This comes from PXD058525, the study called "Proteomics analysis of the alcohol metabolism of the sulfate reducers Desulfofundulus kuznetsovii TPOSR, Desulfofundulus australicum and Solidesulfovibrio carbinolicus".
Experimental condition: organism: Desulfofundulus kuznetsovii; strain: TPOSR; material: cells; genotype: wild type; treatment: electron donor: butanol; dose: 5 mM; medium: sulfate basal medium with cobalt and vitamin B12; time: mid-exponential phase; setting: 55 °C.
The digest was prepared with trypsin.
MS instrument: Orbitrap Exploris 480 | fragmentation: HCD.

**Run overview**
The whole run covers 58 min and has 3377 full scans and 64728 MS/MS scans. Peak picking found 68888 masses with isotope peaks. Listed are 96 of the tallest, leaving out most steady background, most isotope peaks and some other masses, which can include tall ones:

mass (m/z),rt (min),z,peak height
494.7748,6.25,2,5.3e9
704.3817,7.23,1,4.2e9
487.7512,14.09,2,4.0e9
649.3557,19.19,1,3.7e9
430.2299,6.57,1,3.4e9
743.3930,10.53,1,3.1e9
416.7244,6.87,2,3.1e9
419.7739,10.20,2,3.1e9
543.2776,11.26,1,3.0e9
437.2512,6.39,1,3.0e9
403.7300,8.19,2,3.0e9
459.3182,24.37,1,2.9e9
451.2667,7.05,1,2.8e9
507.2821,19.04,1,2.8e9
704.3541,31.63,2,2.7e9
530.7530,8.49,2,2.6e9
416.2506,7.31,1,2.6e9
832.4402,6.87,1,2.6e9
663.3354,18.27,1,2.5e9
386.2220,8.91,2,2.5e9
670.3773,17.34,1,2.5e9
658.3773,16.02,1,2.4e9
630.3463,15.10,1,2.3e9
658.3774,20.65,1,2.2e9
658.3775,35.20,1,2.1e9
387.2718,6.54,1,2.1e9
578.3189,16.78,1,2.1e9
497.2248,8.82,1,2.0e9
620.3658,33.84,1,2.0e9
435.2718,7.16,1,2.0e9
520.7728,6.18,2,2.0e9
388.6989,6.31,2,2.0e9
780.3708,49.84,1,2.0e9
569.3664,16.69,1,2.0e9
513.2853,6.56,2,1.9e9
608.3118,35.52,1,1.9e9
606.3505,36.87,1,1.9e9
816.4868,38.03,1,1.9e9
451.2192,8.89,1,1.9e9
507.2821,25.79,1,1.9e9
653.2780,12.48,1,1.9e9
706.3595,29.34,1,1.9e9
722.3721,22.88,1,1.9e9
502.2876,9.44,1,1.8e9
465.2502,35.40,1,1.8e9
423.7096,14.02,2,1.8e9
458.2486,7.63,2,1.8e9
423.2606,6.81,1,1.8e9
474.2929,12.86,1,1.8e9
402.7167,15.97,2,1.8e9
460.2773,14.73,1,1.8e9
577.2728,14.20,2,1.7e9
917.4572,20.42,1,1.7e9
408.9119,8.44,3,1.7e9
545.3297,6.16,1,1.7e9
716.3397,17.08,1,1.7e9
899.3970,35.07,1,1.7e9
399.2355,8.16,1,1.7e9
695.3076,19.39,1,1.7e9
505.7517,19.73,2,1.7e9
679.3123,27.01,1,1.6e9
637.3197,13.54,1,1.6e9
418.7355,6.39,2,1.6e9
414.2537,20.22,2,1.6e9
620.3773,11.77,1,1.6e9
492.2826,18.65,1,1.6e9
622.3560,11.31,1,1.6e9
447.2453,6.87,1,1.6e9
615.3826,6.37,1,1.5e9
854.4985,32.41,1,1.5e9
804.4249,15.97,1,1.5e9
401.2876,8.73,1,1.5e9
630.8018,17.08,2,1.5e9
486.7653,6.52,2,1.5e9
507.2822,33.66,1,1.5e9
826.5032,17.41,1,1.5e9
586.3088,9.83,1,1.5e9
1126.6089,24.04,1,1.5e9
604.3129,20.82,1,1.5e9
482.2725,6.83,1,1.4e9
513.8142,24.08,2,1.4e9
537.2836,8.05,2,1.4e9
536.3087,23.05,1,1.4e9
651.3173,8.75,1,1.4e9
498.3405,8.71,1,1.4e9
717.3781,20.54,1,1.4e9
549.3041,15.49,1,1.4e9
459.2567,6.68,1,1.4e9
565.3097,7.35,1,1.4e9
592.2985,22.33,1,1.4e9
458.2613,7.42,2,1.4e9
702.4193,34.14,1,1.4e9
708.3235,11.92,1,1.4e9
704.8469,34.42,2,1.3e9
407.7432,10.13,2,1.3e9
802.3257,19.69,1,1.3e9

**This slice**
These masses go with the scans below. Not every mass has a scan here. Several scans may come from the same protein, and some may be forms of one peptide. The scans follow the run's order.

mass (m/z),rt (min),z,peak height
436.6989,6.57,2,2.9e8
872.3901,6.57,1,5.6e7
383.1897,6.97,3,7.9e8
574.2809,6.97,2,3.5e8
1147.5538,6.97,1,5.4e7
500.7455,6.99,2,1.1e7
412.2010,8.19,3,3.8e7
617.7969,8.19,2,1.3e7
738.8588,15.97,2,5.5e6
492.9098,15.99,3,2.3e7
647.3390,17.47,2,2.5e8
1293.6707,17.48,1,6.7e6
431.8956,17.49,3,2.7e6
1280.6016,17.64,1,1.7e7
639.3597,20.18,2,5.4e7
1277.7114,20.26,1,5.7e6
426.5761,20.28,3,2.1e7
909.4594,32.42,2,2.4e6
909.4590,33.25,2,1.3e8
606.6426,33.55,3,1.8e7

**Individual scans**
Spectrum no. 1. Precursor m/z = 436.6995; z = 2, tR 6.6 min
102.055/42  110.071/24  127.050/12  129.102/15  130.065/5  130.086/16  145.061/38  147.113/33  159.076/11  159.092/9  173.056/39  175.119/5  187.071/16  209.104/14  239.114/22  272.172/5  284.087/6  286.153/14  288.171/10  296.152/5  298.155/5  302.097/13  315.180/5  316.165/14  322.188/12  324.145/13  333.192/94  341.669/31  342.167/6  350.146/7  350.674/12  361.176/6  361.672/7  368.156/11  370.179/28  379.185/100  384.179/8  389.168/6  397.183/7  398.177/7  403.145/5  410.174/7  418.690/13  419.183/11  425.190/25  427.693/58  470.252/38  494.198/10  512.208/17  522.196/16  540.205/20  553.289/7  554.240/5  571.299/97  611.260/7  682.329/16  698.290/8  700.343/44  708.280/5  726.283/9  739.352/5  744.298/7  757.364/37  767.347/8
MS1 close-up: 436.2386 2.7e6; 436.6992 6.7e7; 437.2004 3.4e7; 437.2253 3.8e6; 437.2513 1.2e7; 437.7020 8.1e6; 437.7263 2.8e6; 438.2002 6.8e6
Top candidate: DGETHWK [firm]
From: Dissimilatory sulfite reductase alpha subunit (SAMN02745219_00872, A0A1M6D9M2, Desulfofundulus thermosubterraneus)
Assigned peaks:
379.185  y6^2+
571.299  y4
333.192  y2
427.693  p-H2O^2+
700.343  y5
102.055  E immonium
173.056  b2
470.252  y3
145.061  a2
757.364  y6
147.113  y1
341.669  y5-H2O^2+
370.179  y6-H2O^2+
425.190  THW internal
110.071  H immonium
239.114  TH internal
540.205  b5
512.208  a5
522.196  b5-H2O
130.086  y1-NH3
682.329  y5-H2O
187.071  GE internal
129.102  y1-H2O
286.153  y4^2+
316.165  y2-NH3
324.145  HW internal
302.097  b3
350.674  y5^2+
159.076  GE-CO internal
368.156  ETH internal
726.283  b6
159.092  W immonium
698.290  a6
350.146  ETH-H2O internal
553.289  y4-H2O
284.087  b3-H2O
315.180  y2-H2O
403.145  b4
739.352  y6-H2O
554.240  ETHW internal
296.152  HW-CO internal
708.280  b6-H2O

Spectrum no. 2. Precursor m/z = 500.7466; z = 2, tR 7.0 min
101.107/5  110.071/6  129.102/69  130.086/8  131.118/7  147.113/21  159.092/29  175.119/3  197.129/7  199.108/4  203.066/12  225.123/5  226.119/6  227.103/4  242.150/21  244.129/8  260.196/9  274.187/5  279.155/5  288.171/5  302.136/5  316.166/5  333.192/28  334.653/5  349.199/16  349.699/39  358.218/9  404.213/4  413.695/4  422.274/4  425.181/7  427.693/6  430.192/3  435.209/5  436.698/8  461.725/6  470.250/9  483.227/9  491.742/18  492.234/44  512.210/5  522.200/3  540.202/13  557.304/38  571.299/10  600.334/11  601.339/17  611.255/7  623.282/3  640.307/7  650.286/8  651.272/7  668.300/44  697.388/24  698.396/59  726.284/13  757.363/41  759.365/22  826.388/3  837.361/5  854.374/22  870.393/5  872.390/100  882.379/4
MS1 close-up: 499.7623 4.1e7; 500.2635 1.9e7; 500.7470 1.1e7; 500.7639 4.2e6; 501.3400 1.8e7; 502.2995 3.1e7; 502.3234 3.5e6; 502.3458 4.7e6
Relative to scan 1, this peptide measures about 128.09 Da heavier. Recurring here: that scan's y1, y2, y3, y4 and y6. Moved by the same mass: scan 1's b3 to 430.192 (b4 here), b5 to 668.300 (b6 here), b6 to 854.374 (b7 here).
Top candidate: KDGETHWK [firm]
From: Dissimilatory sulfite reductase alpha subunit (SAMN02745219_00872, A0A1M6D9M2, Desulfofundulus thermosubterraneus)
Assigned peaks:
872.390  y7
129.102  y1-H2O
668.300  b6
492.234  p-NH3^2+
757.363  y6
159.092  W immonium
333.192  y2
854.374  b7
147.113  y1
491.742  p-H2O^2+
571.299  y4
470.250  y3
650.286  b6-H2O
244.129  b2
130.086  y1-NH3
436.698  y7^2+
651.272  b6-NH3
425.181  GETH internal
640.307  a6
427.693  b7^2+
226.119  b2-H2O
110.071  H immonium
334.653  b6^2+
101.107  a1
316.166  y2-NH3
227.103  b2-NH3
826.388  a7
430.192  b4

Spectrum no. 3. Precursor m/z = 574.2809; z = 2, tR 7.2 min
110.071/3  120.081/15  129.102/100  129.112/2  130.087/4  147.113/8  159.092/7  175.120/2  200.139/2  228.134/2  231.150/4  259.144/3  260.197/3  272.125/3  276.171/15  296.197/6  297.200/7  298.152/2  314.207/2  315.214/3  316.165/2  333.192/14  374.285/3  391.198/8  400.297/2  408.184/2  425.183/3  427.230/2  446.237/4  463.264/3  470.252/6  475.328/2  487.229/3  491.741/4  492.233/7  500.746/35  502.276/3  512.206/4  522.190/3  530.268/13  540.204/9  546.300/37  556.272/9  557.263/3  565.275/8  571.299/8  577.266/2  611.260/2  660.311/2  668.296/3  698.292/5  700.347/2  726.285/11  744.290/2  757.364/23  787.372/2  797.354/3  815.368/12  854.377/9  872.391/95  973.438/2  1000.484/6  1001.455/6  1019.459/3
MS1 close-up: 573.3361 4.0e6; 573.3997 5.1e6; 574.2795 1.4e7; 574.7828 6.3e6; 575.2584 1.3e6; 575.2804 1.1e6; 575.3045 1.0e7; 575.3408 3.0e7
Against scan 2, the neutral mass is about 147.07 Da heavier. The two peak together, so the shorter may have broken off the longer in the ion source. Recurring here: scan 2's y1, y2, y3, y4, y6 and y7. Moved by the same mass, divided by the ion's charge: scan 2's b2 to 391.198 (b3 here), b4 to 577.266 (b5 here), b6 to 815.368 (b7 here), b6^2+ to 408.184 (b7^2+ here), b7 to 1001.455 (b8 here).
Top candidate: FKDGETHWK [firm]
From: Dissimilatory sulfite reductase alpha subunit (SAMN02745219_00872, A0A1M6D9M2, Desulfofundulus thermosubterraneus)
Assigned peaks:
129.102  y1-H2O
872.391  y7
500.746  y8^2+
757.364  y6
120.081  F immonium
276.171  b2
333.192  y2
815.368  b7
854.377  y7-H2O
147.113  y1
391.198  b3
571.299  y4
565.275  p-H2O^2+
159.092  W immonium
492.233  y8-NH3^2+
470.252  y3
1000.484  y8
1001.455  b8
491.741  y8-H2O^2+
130.087  y1-NH3
259.144  b2-NH3
797.354  b7-H2O
110.071  H immonium
787.372  a7
700.347  y5
316.165  y2-NH3
577.266  b5
408.184  b7^2+

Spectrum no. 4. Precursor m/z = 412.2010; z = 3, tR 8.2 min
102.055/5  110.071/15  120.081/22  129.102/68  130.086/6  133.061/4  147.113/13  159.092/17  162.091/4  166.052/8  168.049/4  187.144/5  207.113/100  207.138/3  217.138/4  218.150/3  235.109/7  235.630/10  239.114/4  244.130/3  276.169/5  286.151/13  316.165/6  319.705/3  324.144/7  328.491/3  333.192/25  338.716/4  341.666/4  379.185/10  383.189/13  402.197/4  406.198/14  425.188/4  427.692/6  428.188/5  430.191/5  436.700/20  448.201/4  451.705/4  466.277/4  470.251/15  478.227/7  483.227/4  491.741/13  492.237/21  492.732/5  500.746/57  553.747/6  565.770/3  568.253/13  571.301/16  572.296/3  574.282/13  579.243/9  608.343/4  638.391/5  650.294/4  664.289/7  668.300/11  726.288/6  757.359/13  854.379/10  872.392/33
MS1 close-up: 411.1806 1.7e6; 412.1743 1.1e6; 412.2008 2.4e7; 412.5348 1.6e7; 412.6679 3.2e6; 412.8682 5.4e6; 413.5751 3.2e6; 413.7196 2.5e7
Compared with scan 3, this peptide measures about 87.03 Da heavier. The peaks in common include scan 3's y1, y2, y3, y4, y6, y7 and y8^2+. Shifted by that mass, divided by the ion's charge: that scan's b3 to 478.227 (b4 here), b5 to 664.289 (b6 here), b7^2+ to 451.705 (b8^2+ here).
Top candidate: SFKDGETHWK [firm]
From: Dissimilatory sulfite reductase alpha subunit (SAMN02745219_00872, A0A1M6D9M2, Desulfofundulus thermosubterraneus)
Assigned peaks:
207.113  a2
129.102  y1-H2O
500.746  y8^2+
872.392  y7
333.192  y2
120.081  F immonium
492.237  y8-NH3^2+
436.700  y7^2+
159.092  W immonium
571.301  y4
470.251  y3
110.071  H immonium
406.198  p-H2O^3+
383.189  y9^3+
286.151  y4^2+
491.741  y8-H2O^2+
147.113  y1
757.359  y6
574.282  y9^2+
235.630  y3^2+
854.379  y7-H2O
379.185  y6^2+
235.109  b2
664.289  b6
478.227  b4
324.144  HW internal
427.692  y7-H2O^2+
130.086  y1-NH3
316.165  y2-NH3
276.169  FK internal
430.191  KDGE internal
428.188  y7-NH3^2+
102.055  E immonium
239.114  TH internal
451.705  b8^2+
341.666  y5-H2O^2+
244.130  KD internal
565.770  y9-NH3^2+

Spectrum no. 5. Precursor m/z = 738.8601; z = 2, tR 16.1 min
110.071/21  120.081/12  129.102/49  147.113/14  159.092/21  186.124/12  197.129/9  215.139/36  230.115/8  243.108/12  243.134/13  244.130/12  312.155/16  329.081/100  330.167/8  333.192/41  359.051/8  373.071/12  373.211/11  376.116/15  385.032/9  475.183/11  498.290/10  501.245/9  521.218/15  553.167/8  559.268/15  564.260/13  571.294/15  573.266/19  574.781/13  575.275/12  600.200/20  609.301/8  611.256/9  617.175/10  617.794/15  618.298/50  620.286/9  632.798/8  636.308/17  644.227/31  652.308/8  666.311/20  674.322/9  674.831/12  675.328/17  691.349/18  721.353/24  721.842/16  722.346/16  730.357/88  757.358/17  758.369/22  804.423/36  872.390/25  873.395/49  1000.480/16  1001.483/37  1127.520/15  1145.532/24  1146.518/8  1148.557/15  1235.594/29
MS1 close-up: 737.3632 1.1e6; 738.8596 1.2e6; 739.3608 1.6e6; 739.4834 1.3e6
Relative to scan 4, the neutral mass is about 242.12 Da heavier. Shared peaks include scan 4's y1, y2, y4, y6 and y7.
Top candidate: ELSFKDGETHWK [firm]
From: Dissimilatory sulfite reductase alpha subunit (SAMN02745219_00872, A0A1M6D9M2, Desulfofundulus thermosubterraneus)
Assigned peaks:
730.357  p-NH3^2+
129.102  y1-H2O
333.192  y2
215.139  a2
872.390  y7
159.092  W immonium
110.071  H immonium
757.358  y6
1000.480  y8
312.155  b3-H2O
571.294  y4
617.794  y10^2+
1127.520  b10-NH3
147.113  y1
243.134  b2
564.260  b10-NH3^2+
120.081  F immonium
330.167  b3

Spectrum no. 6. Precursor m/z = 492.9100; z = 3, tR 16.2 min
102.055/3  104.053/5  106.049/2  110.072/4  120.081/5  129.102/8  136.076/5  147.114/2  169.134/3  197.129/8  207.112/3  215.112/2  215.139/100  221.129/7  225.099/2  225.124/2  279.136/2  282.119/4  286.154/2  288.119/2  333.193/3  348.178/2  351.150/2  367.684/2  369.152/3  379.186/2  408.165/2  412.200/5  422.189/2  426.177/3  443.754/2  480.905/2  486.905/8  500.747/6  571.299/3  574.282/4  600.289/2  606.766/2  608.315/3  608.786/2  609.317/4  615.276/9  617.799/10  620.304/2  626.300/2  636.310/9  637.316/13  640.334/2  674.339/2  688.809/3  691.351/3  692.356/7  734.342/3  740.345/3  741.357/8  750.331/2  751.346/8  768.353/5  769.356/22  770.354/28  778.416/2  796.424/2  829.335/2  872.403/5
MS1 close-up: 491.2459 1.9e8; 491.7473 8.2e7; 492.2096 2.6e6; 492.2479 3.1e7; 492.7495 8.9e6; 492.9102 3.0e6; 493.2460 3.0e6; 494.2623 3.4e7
The same neutral mass as scan 5, in a different charge state and at about the same time. The peaks in common include scan 5's y1, y2, y4 and y10^2+.
Top candidate: ELSFKDGETHWK [firm]
From: Dissimilatory sulfite reductase alpha subunit (SAMN02745219_00872, A0A1M6D9M2, Desulfofundulus thermosubterraneus)
Assigned peaks:
215.139  a2
617.799  y10^2+
486.905  p-H2O^3+
129.102  y1-H2O
500.747  y8^2+
412.200  y10^3+
120.081  F immonium
110.072  H immonium
574.282  y9^2+
102.055  a1
740.345  y6-NH3
333.193  y2
571.299  y4
379.186  y6^2+
286.154  y4^2+
288.119  GET internal
225.124  b2-H2O
674.339  y11^2+
147.114  y1

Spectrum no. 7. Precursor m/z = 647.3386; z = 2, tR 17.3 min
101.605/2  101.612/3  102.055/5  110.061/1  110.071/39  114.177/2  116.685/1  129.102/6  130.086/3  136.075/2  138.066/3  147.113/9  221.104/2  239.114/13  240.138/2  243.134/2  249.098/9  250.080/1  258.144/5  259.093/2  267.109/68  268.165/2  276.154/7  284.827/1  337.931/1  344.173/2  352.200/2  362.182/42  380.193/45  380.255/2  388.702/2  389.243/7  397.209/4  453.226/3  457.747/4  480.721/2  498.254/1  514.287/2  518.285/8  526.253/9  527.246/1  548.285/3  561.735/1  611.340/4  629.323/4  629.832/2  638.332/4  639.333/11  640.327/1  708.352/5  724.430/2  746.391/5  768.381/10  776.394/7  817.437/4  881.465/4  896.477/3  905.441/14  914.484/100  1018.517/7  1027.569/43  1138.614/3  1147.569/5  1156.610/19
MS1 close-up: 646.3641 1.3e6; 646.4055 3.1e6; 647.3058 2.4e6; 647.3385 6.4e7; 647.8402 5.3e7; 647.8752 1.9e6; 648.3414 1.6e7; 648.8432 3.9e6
Top candidate: HEIPAVEELEK [firm]
From: Dissimilatory sulfite reductase alpha subunit (SAMN02745219_00872, A0A1M6D9M2, Desulfofundulus thermosubterraneus)
Assigned peaks:
914.484  y8
267.109  b2
380.193  b3
1027.569  y9
362.182  b3-H2O
110.071  H immonium
1156.610  y10
905.441  b8
239.114  a2
639.333  PAVEEL internal
526.253  PAVEE internal
249.098  b2-H2O
147.113  y1
518.285  y4
276.154  y2
776.394  b7
389.243  y3
1018.517  b9
129.102  y1-H2O
1147.569  b10
258.144  y2-H2O
102.055  E immonium
746.391  y6
457.747  y8^2+
638.332  p-H2O^2+
629.323  y5-H2O
397.209  PAVE internal
817.437  y7
130.086  y1-NH3
896.477  y8-H2O
548.285  b5
453.226  b8^2+
1138.614  y10-H2O
268.165  PAV internal
259.093  EE internal
388.702  b7^2+
514.287  y9^2+
243.134  EI internal
352.200  a3

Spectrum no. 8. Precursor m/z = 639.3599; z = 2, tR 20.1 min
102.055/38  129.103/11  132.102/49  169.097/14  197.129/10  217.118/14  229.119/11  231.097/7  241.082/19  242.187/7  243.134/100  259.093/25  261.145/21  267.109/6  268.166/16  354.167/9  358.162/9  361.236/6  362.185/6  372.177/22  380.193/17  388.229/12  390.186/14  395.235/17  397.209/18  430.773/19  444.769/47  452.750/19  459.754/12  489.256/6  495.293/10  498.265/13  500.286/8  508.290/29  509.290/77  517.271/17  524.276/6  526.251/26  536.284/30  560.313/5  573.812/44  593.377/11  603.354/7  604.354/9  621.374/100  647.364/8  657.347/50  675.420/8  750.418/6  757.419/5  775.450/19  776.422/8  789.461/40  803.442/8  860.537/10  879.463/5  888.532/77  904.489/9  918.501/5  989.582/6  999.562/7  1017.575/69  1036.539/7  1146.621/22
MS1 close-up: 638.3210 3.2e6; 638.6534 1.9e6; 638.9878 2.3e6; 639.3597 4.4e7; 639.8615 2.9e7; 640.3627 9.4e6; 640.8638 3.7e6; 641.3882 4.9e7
Top candidate: IKHEIPAVEEL [firm]
From: Dissimilatory sulfite reductase alpha subunit (SAMN02745219_00872, A0A1M6D9M2, Desulfofundulus thermosubterraneus)
Assigned peaks:
243.134  y2-H2O
621.374  b5
509.290  b9^2+
888.532  b8
1017.575  b9
657.347  y6
132.102  y1
444.769  b8^2+
573.812  b10^2+
789.461  b7
102.055  E immonium
508.290  b4
526.251  PAVEE internal
259.093  EE internal
372.177  y3-H2O
1146.621  b10
261.145  y2
241.082  EE-H2O internal
397.209  PAVE internal
380.193  HEI internal
395.235  b7^2+
268.166  PAV internal
169.097  PA internal
390.186  y3
593.377  a5
229.119  VE internal
860.537  a8
358.162  VEE internal
604.354  b5-NH3
500.286  b9-H2O^2+
231.097  EE-CO internal
999.562  b9-H2O
1036.539  y9
242.187  b2
989.582  a9
267.109  HE internal
362.185  HEI-H2O internal
361.236  b3-H2O
489.256  y4

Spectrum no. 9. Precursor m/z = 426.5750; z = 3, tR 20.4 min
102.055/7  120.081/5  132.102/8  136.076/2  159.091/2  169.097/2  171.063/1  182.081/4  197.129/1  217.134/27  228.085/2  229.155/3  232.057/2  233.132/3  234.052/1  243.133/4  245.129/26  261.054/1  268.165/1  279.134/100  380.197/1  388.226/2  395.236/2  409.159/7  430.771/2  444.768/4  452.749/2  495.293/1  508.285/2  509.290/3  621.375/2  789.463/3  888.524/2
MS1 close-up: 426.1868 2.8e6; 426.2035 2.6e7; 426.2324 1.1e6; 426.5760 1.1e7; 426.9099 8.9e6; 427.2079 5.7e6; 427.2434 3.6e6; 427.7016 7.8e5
The same neutral mass as scan 8, at another charge and at about the same time. Shared peaks include that scan's b4, b5, b7, b7^2+, b8, b8^2+, b9^2+ and y1.
Top candidate: IKHEIPAVEEL [good]
From: Dissimilatory sulfite reductase alpha subunit (SAMN02745219_00872, A0A1M6D9M2, Desulfofundulus thermosubterraneus)
Assigned peaks:
132.102  y1
102.055  E immonium
444.768  b8^2+
243.133  y2-H2O
509.290  b9^2+
789.463  b7
621.375  b5
888.524  b8
395.236  b7^2+
508.285  b4

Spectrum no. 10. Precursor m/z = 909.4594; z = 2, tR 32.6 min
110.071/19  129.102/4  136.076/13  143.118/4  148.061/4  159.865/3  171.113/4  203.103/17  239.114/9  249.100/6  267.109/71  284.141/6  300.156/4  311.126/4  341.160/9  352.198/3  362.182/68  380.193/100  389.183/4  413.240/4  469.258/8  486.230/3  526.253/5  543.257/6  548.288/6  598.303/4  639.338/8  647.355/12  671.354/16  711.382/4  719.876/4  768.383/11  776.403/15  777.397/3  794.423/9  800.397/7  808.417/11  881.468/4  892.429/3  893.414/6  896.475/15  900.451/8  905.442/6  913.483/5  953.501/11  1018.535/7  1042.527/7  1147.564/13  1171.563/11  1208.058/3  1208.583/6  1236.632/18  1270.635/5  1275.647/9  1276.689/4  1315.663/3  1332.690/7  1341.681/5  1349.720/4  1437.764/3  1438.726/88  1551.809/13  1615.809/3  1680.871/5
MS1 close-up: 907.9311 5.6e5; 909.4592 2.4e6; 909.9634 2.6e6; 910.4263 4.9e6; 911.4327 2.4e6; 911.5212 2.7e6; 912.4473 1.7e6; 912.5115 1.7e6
Relative to scan 7, this peptide measures about 524.24 Da heavier. Recurring here: scan 7's b2, b3, b5, b7, b8, b9 and b10. Shifted by that mass: that scan's y1 to 671.354 (y6 here), y2 to 800.397 (y7 here), y3 to 913.483 (y8 here), y4 to 1042.527 (y9 here), y6 to 1270.635 (y11 here).
Top candidate: HEIPAVEELEKGPWPS [firm]
From: Dissimilatory sulfite reductase alpha subunit (SAMN02745219_00872, A0A1M6D9M2, Desulfofundulus thermosubterraneus)
Assigned peaks:
380.193  b3
1438.726  y13
267.109  b2
362.182  b3-H2O
110.071  H immonium
203.103  y2
671.354  y6
776.403  b7
1551.809  y14
1147.564  b10
647.355  b6
808.417  b14^2+
1171.563  y10
341.160  GPW internal
1275.647  b11
239.114  a2
900.451  p-H2O^2+
469.258  KGPW internal
639.338  PAVEEL internal
1018.535  b9
1042.527  y9
1332.690  b12
800.397  y7
249.100  b2-H2O
905.442  b8
284.141  PW internal
548.288  b5
543.257  y5
1270.635  y11
1341.681  y12
1680.871  y15
913.483  y8
526.253  PAVEE internal
171.113  AV internal
719.876  y13^2+
300.156  AVE internal
389.183  y3
143.118  AV-CO internal
1315.663  b12-NH3
1615.809  b14
352.198  a3
486.230  y4

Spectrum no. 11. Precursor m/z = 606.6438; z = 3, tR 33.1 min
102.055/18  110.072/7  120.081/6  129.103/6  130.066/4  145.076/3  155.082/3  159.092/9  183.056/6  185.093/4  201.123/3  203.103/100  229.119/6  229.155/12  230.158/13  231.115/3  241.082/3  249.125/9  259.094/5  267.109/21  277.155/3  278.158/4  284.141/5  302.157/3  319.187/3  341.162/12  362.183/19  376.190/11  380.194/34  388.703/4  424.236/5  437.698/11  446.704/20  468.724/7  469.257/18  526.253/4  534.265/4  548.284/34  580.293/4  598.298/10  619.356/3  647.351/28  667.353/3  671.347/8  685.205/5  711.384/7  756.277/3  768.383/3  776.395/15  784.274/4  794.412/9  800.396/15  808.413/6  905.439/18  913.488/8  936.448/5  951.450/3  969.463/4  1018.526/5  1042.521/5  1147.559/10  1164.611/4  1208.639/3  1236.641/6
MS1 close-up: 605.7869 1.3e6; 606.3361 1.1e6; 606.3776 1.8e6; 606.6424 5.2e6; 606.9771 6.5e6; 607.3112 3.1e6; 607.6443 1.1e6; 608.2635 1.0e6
The same neutral mass as scan 10, in a different charge state and at about the same time. Recurring here: that scan's b9, b10, b14^2+, y2, y6, y7, y8 and y9.
Top candidate: HEIPAVEELEKGPWPS [firm]
From: Dissimilatory sulfite reductase alpha subunit (SAMN02745219_00872, A0A1M6D9M2, Desulfofundulus thermosubterraneus)
Assigned peaks:
203.103  y2
548.284  b5
380.194  b3
647.351  b6
267.109  b2
362.183  b3-H2O
469.257  KGPW internal
905.439  b8
102.055  E immonium
776.395  b7
800.396  y7
341.162  GPW internal
1147.559  b10
159.092  W immonium
913.488  y8
671.347  y6
110.072  H immonium
229.119  VE internal
808.413  b14^2+
1018.526  b9
284.141  PW internal
1042.521  y9
259.094  EE internal
388.703  b7^2+
526.253  PAVEE internal
185.093  y2-H2O
619.356  a6
155.082  GP internal
241.082  EE-H2O internal
201.123  VE-CO internal

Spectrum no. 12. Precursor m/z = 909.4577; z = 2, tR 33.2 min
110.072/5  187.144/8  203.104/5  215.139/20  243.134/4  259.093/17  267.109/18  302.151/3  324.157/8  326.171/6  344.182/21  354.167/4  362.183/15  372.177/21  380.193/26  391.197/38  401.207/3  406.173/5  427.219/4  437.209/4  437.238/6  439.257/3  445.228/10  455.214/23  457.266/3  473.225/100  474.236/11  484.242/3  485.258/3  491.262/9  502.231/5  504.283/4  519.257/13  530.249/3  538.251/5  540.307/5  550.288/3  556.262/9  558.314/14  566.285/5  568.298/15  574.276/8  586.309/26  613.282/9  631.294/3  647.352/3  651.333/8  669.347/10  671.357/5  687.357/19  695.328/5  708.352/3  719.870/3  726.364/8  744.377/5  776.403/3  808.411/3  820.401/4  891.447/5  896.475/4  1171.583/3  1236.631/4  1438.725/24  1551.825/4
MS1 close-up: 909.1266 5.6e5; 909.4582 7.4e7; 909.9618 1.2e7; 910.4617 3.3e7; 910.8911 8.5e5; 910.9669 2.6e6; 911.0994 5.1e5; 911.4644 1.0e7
Same precursor as scan 10. Shared peaks include scan 10's b7, b14^2+, y2, y6, y10, y13, y13^2+ and y14.
Top candidate: HEIPAVEELEKGPWPS [fair]
From: Dissimilatory sulfite reductase alpha subunit (SAMN02745219_00872, A0A1M6D9M2, Desulfofundulus thermosubterraneus), if the peptide is right
Assigned peaks:
380.193  b3
1438.725  y13
267.109  b2
362.183  b3-H2O
574.276  b10^2+
203.104  y2
110.072  H immonium
671.357  y6
1551.825  y14
647.352  b6
1171.583  y10
719.870  y13^2+
808.411  b14^2+
776.403  b7

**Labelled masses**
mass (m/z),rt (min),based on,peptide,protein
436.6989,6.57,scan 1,DGETHWK,Dissimilatory sulfite reductase alpha subunit (A0A1M6D9M2)
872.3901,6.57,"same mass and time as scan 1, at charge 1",DGETHWK,Dissimilatory sulfite reductase alpha subunit (A0A1M6D9M2)
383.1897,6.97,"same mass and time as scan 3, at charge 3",FKDGETHWK,Dissimilatory sulfite reductase alpha subunit (A0A1M6D9M2)
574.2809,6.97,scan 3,FKDGETHWK,Dissimilatory sulfite reductase alpha subunit (A0A1M6D9M2)
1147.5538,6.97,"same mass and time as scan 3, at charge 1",FKDGETHWK,Dissimilatory sulfite reductase alpha subunit (A0A1M6D9M2)
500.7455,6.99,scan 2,KDGETHWK,Dissimilatory sulfite reductase alpha subunit (A0A1M6D9M2)
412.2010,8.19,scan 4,SFKDGETHWK,Dissimilatory sulfite reductase alpha subunit (A0A1M6D9M2)
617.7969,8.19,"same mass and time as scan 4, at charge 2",SFKDGETHWK,Dissimilatory sulfite reductase alpha subunit (A0A1M6D9M2)
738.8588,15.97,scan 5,ELSFKDGETHWK,Dissimilatory sulfite reductase alpha subunit (A0A1M6D9M2)
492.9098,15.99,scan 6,ELSFKDGETHWK,Dissimilatory sulfite reductase alpha subunit (A0A1M6D9M2)
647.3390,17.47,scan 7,HEIPAVEELEK,Dissimilatory sulfite reductase alpha subunit (A0A1M6D9M2)
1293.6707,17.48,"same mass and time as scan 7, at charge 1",HEIPAVEELEK,Dissimilatory sulfite reductase alpha subunit (A0A1M6D9M2)
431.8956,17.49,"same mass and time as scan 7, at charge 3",HEIPAVEELEK,Dissimilatory sulfite reductase alpha subunit (A0A1M6D9M2)
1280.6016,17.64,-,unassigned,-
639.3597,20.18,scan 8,IKHEIPAVEEL,Dissimilatory sulfite reductase alpha subunit (A0A1M6D9M2)
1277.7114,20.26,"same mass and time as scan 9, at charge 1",IKHEIPAVEEL,Dissimilatory sulfite reductase alpha subunit (A0A1M6D9M2)
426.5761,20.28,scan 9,IKHEIPAVEEL,Dissimilatory sulfite reductase alpha subunit (A0A1M6D9M2)
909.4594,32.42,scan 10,HEIPAVEELEKGPWPS,Dissimilatory sulfite reductase alpha subunit (A0A1M6D9M2)
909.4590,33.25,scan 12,HEIPAVEELEKGPWPS (uncertain),"Dissimilatory sulfite reductase alpha subunit (A0A1M6D9M2), if the peptide is right"
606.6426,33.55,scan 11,HEIPAVEELEKGPWPS,Dissimilatory sulfite reductase alpha subunit (A0A1M6D9M2)

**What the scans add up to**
- Scans 1, 2, 3, 4, 5, 6, 7, 8, 9, 10 and 11: 8 peptides of Dissimilatory sulfite reductase alpha subunit (SAMN02745219_00872, A0A1M6D9M2, Desulfofundulus thermosubterraneus). These scans cover residues 37-54 and 89-100 of its 471 residues. Scan 12 may belong here too.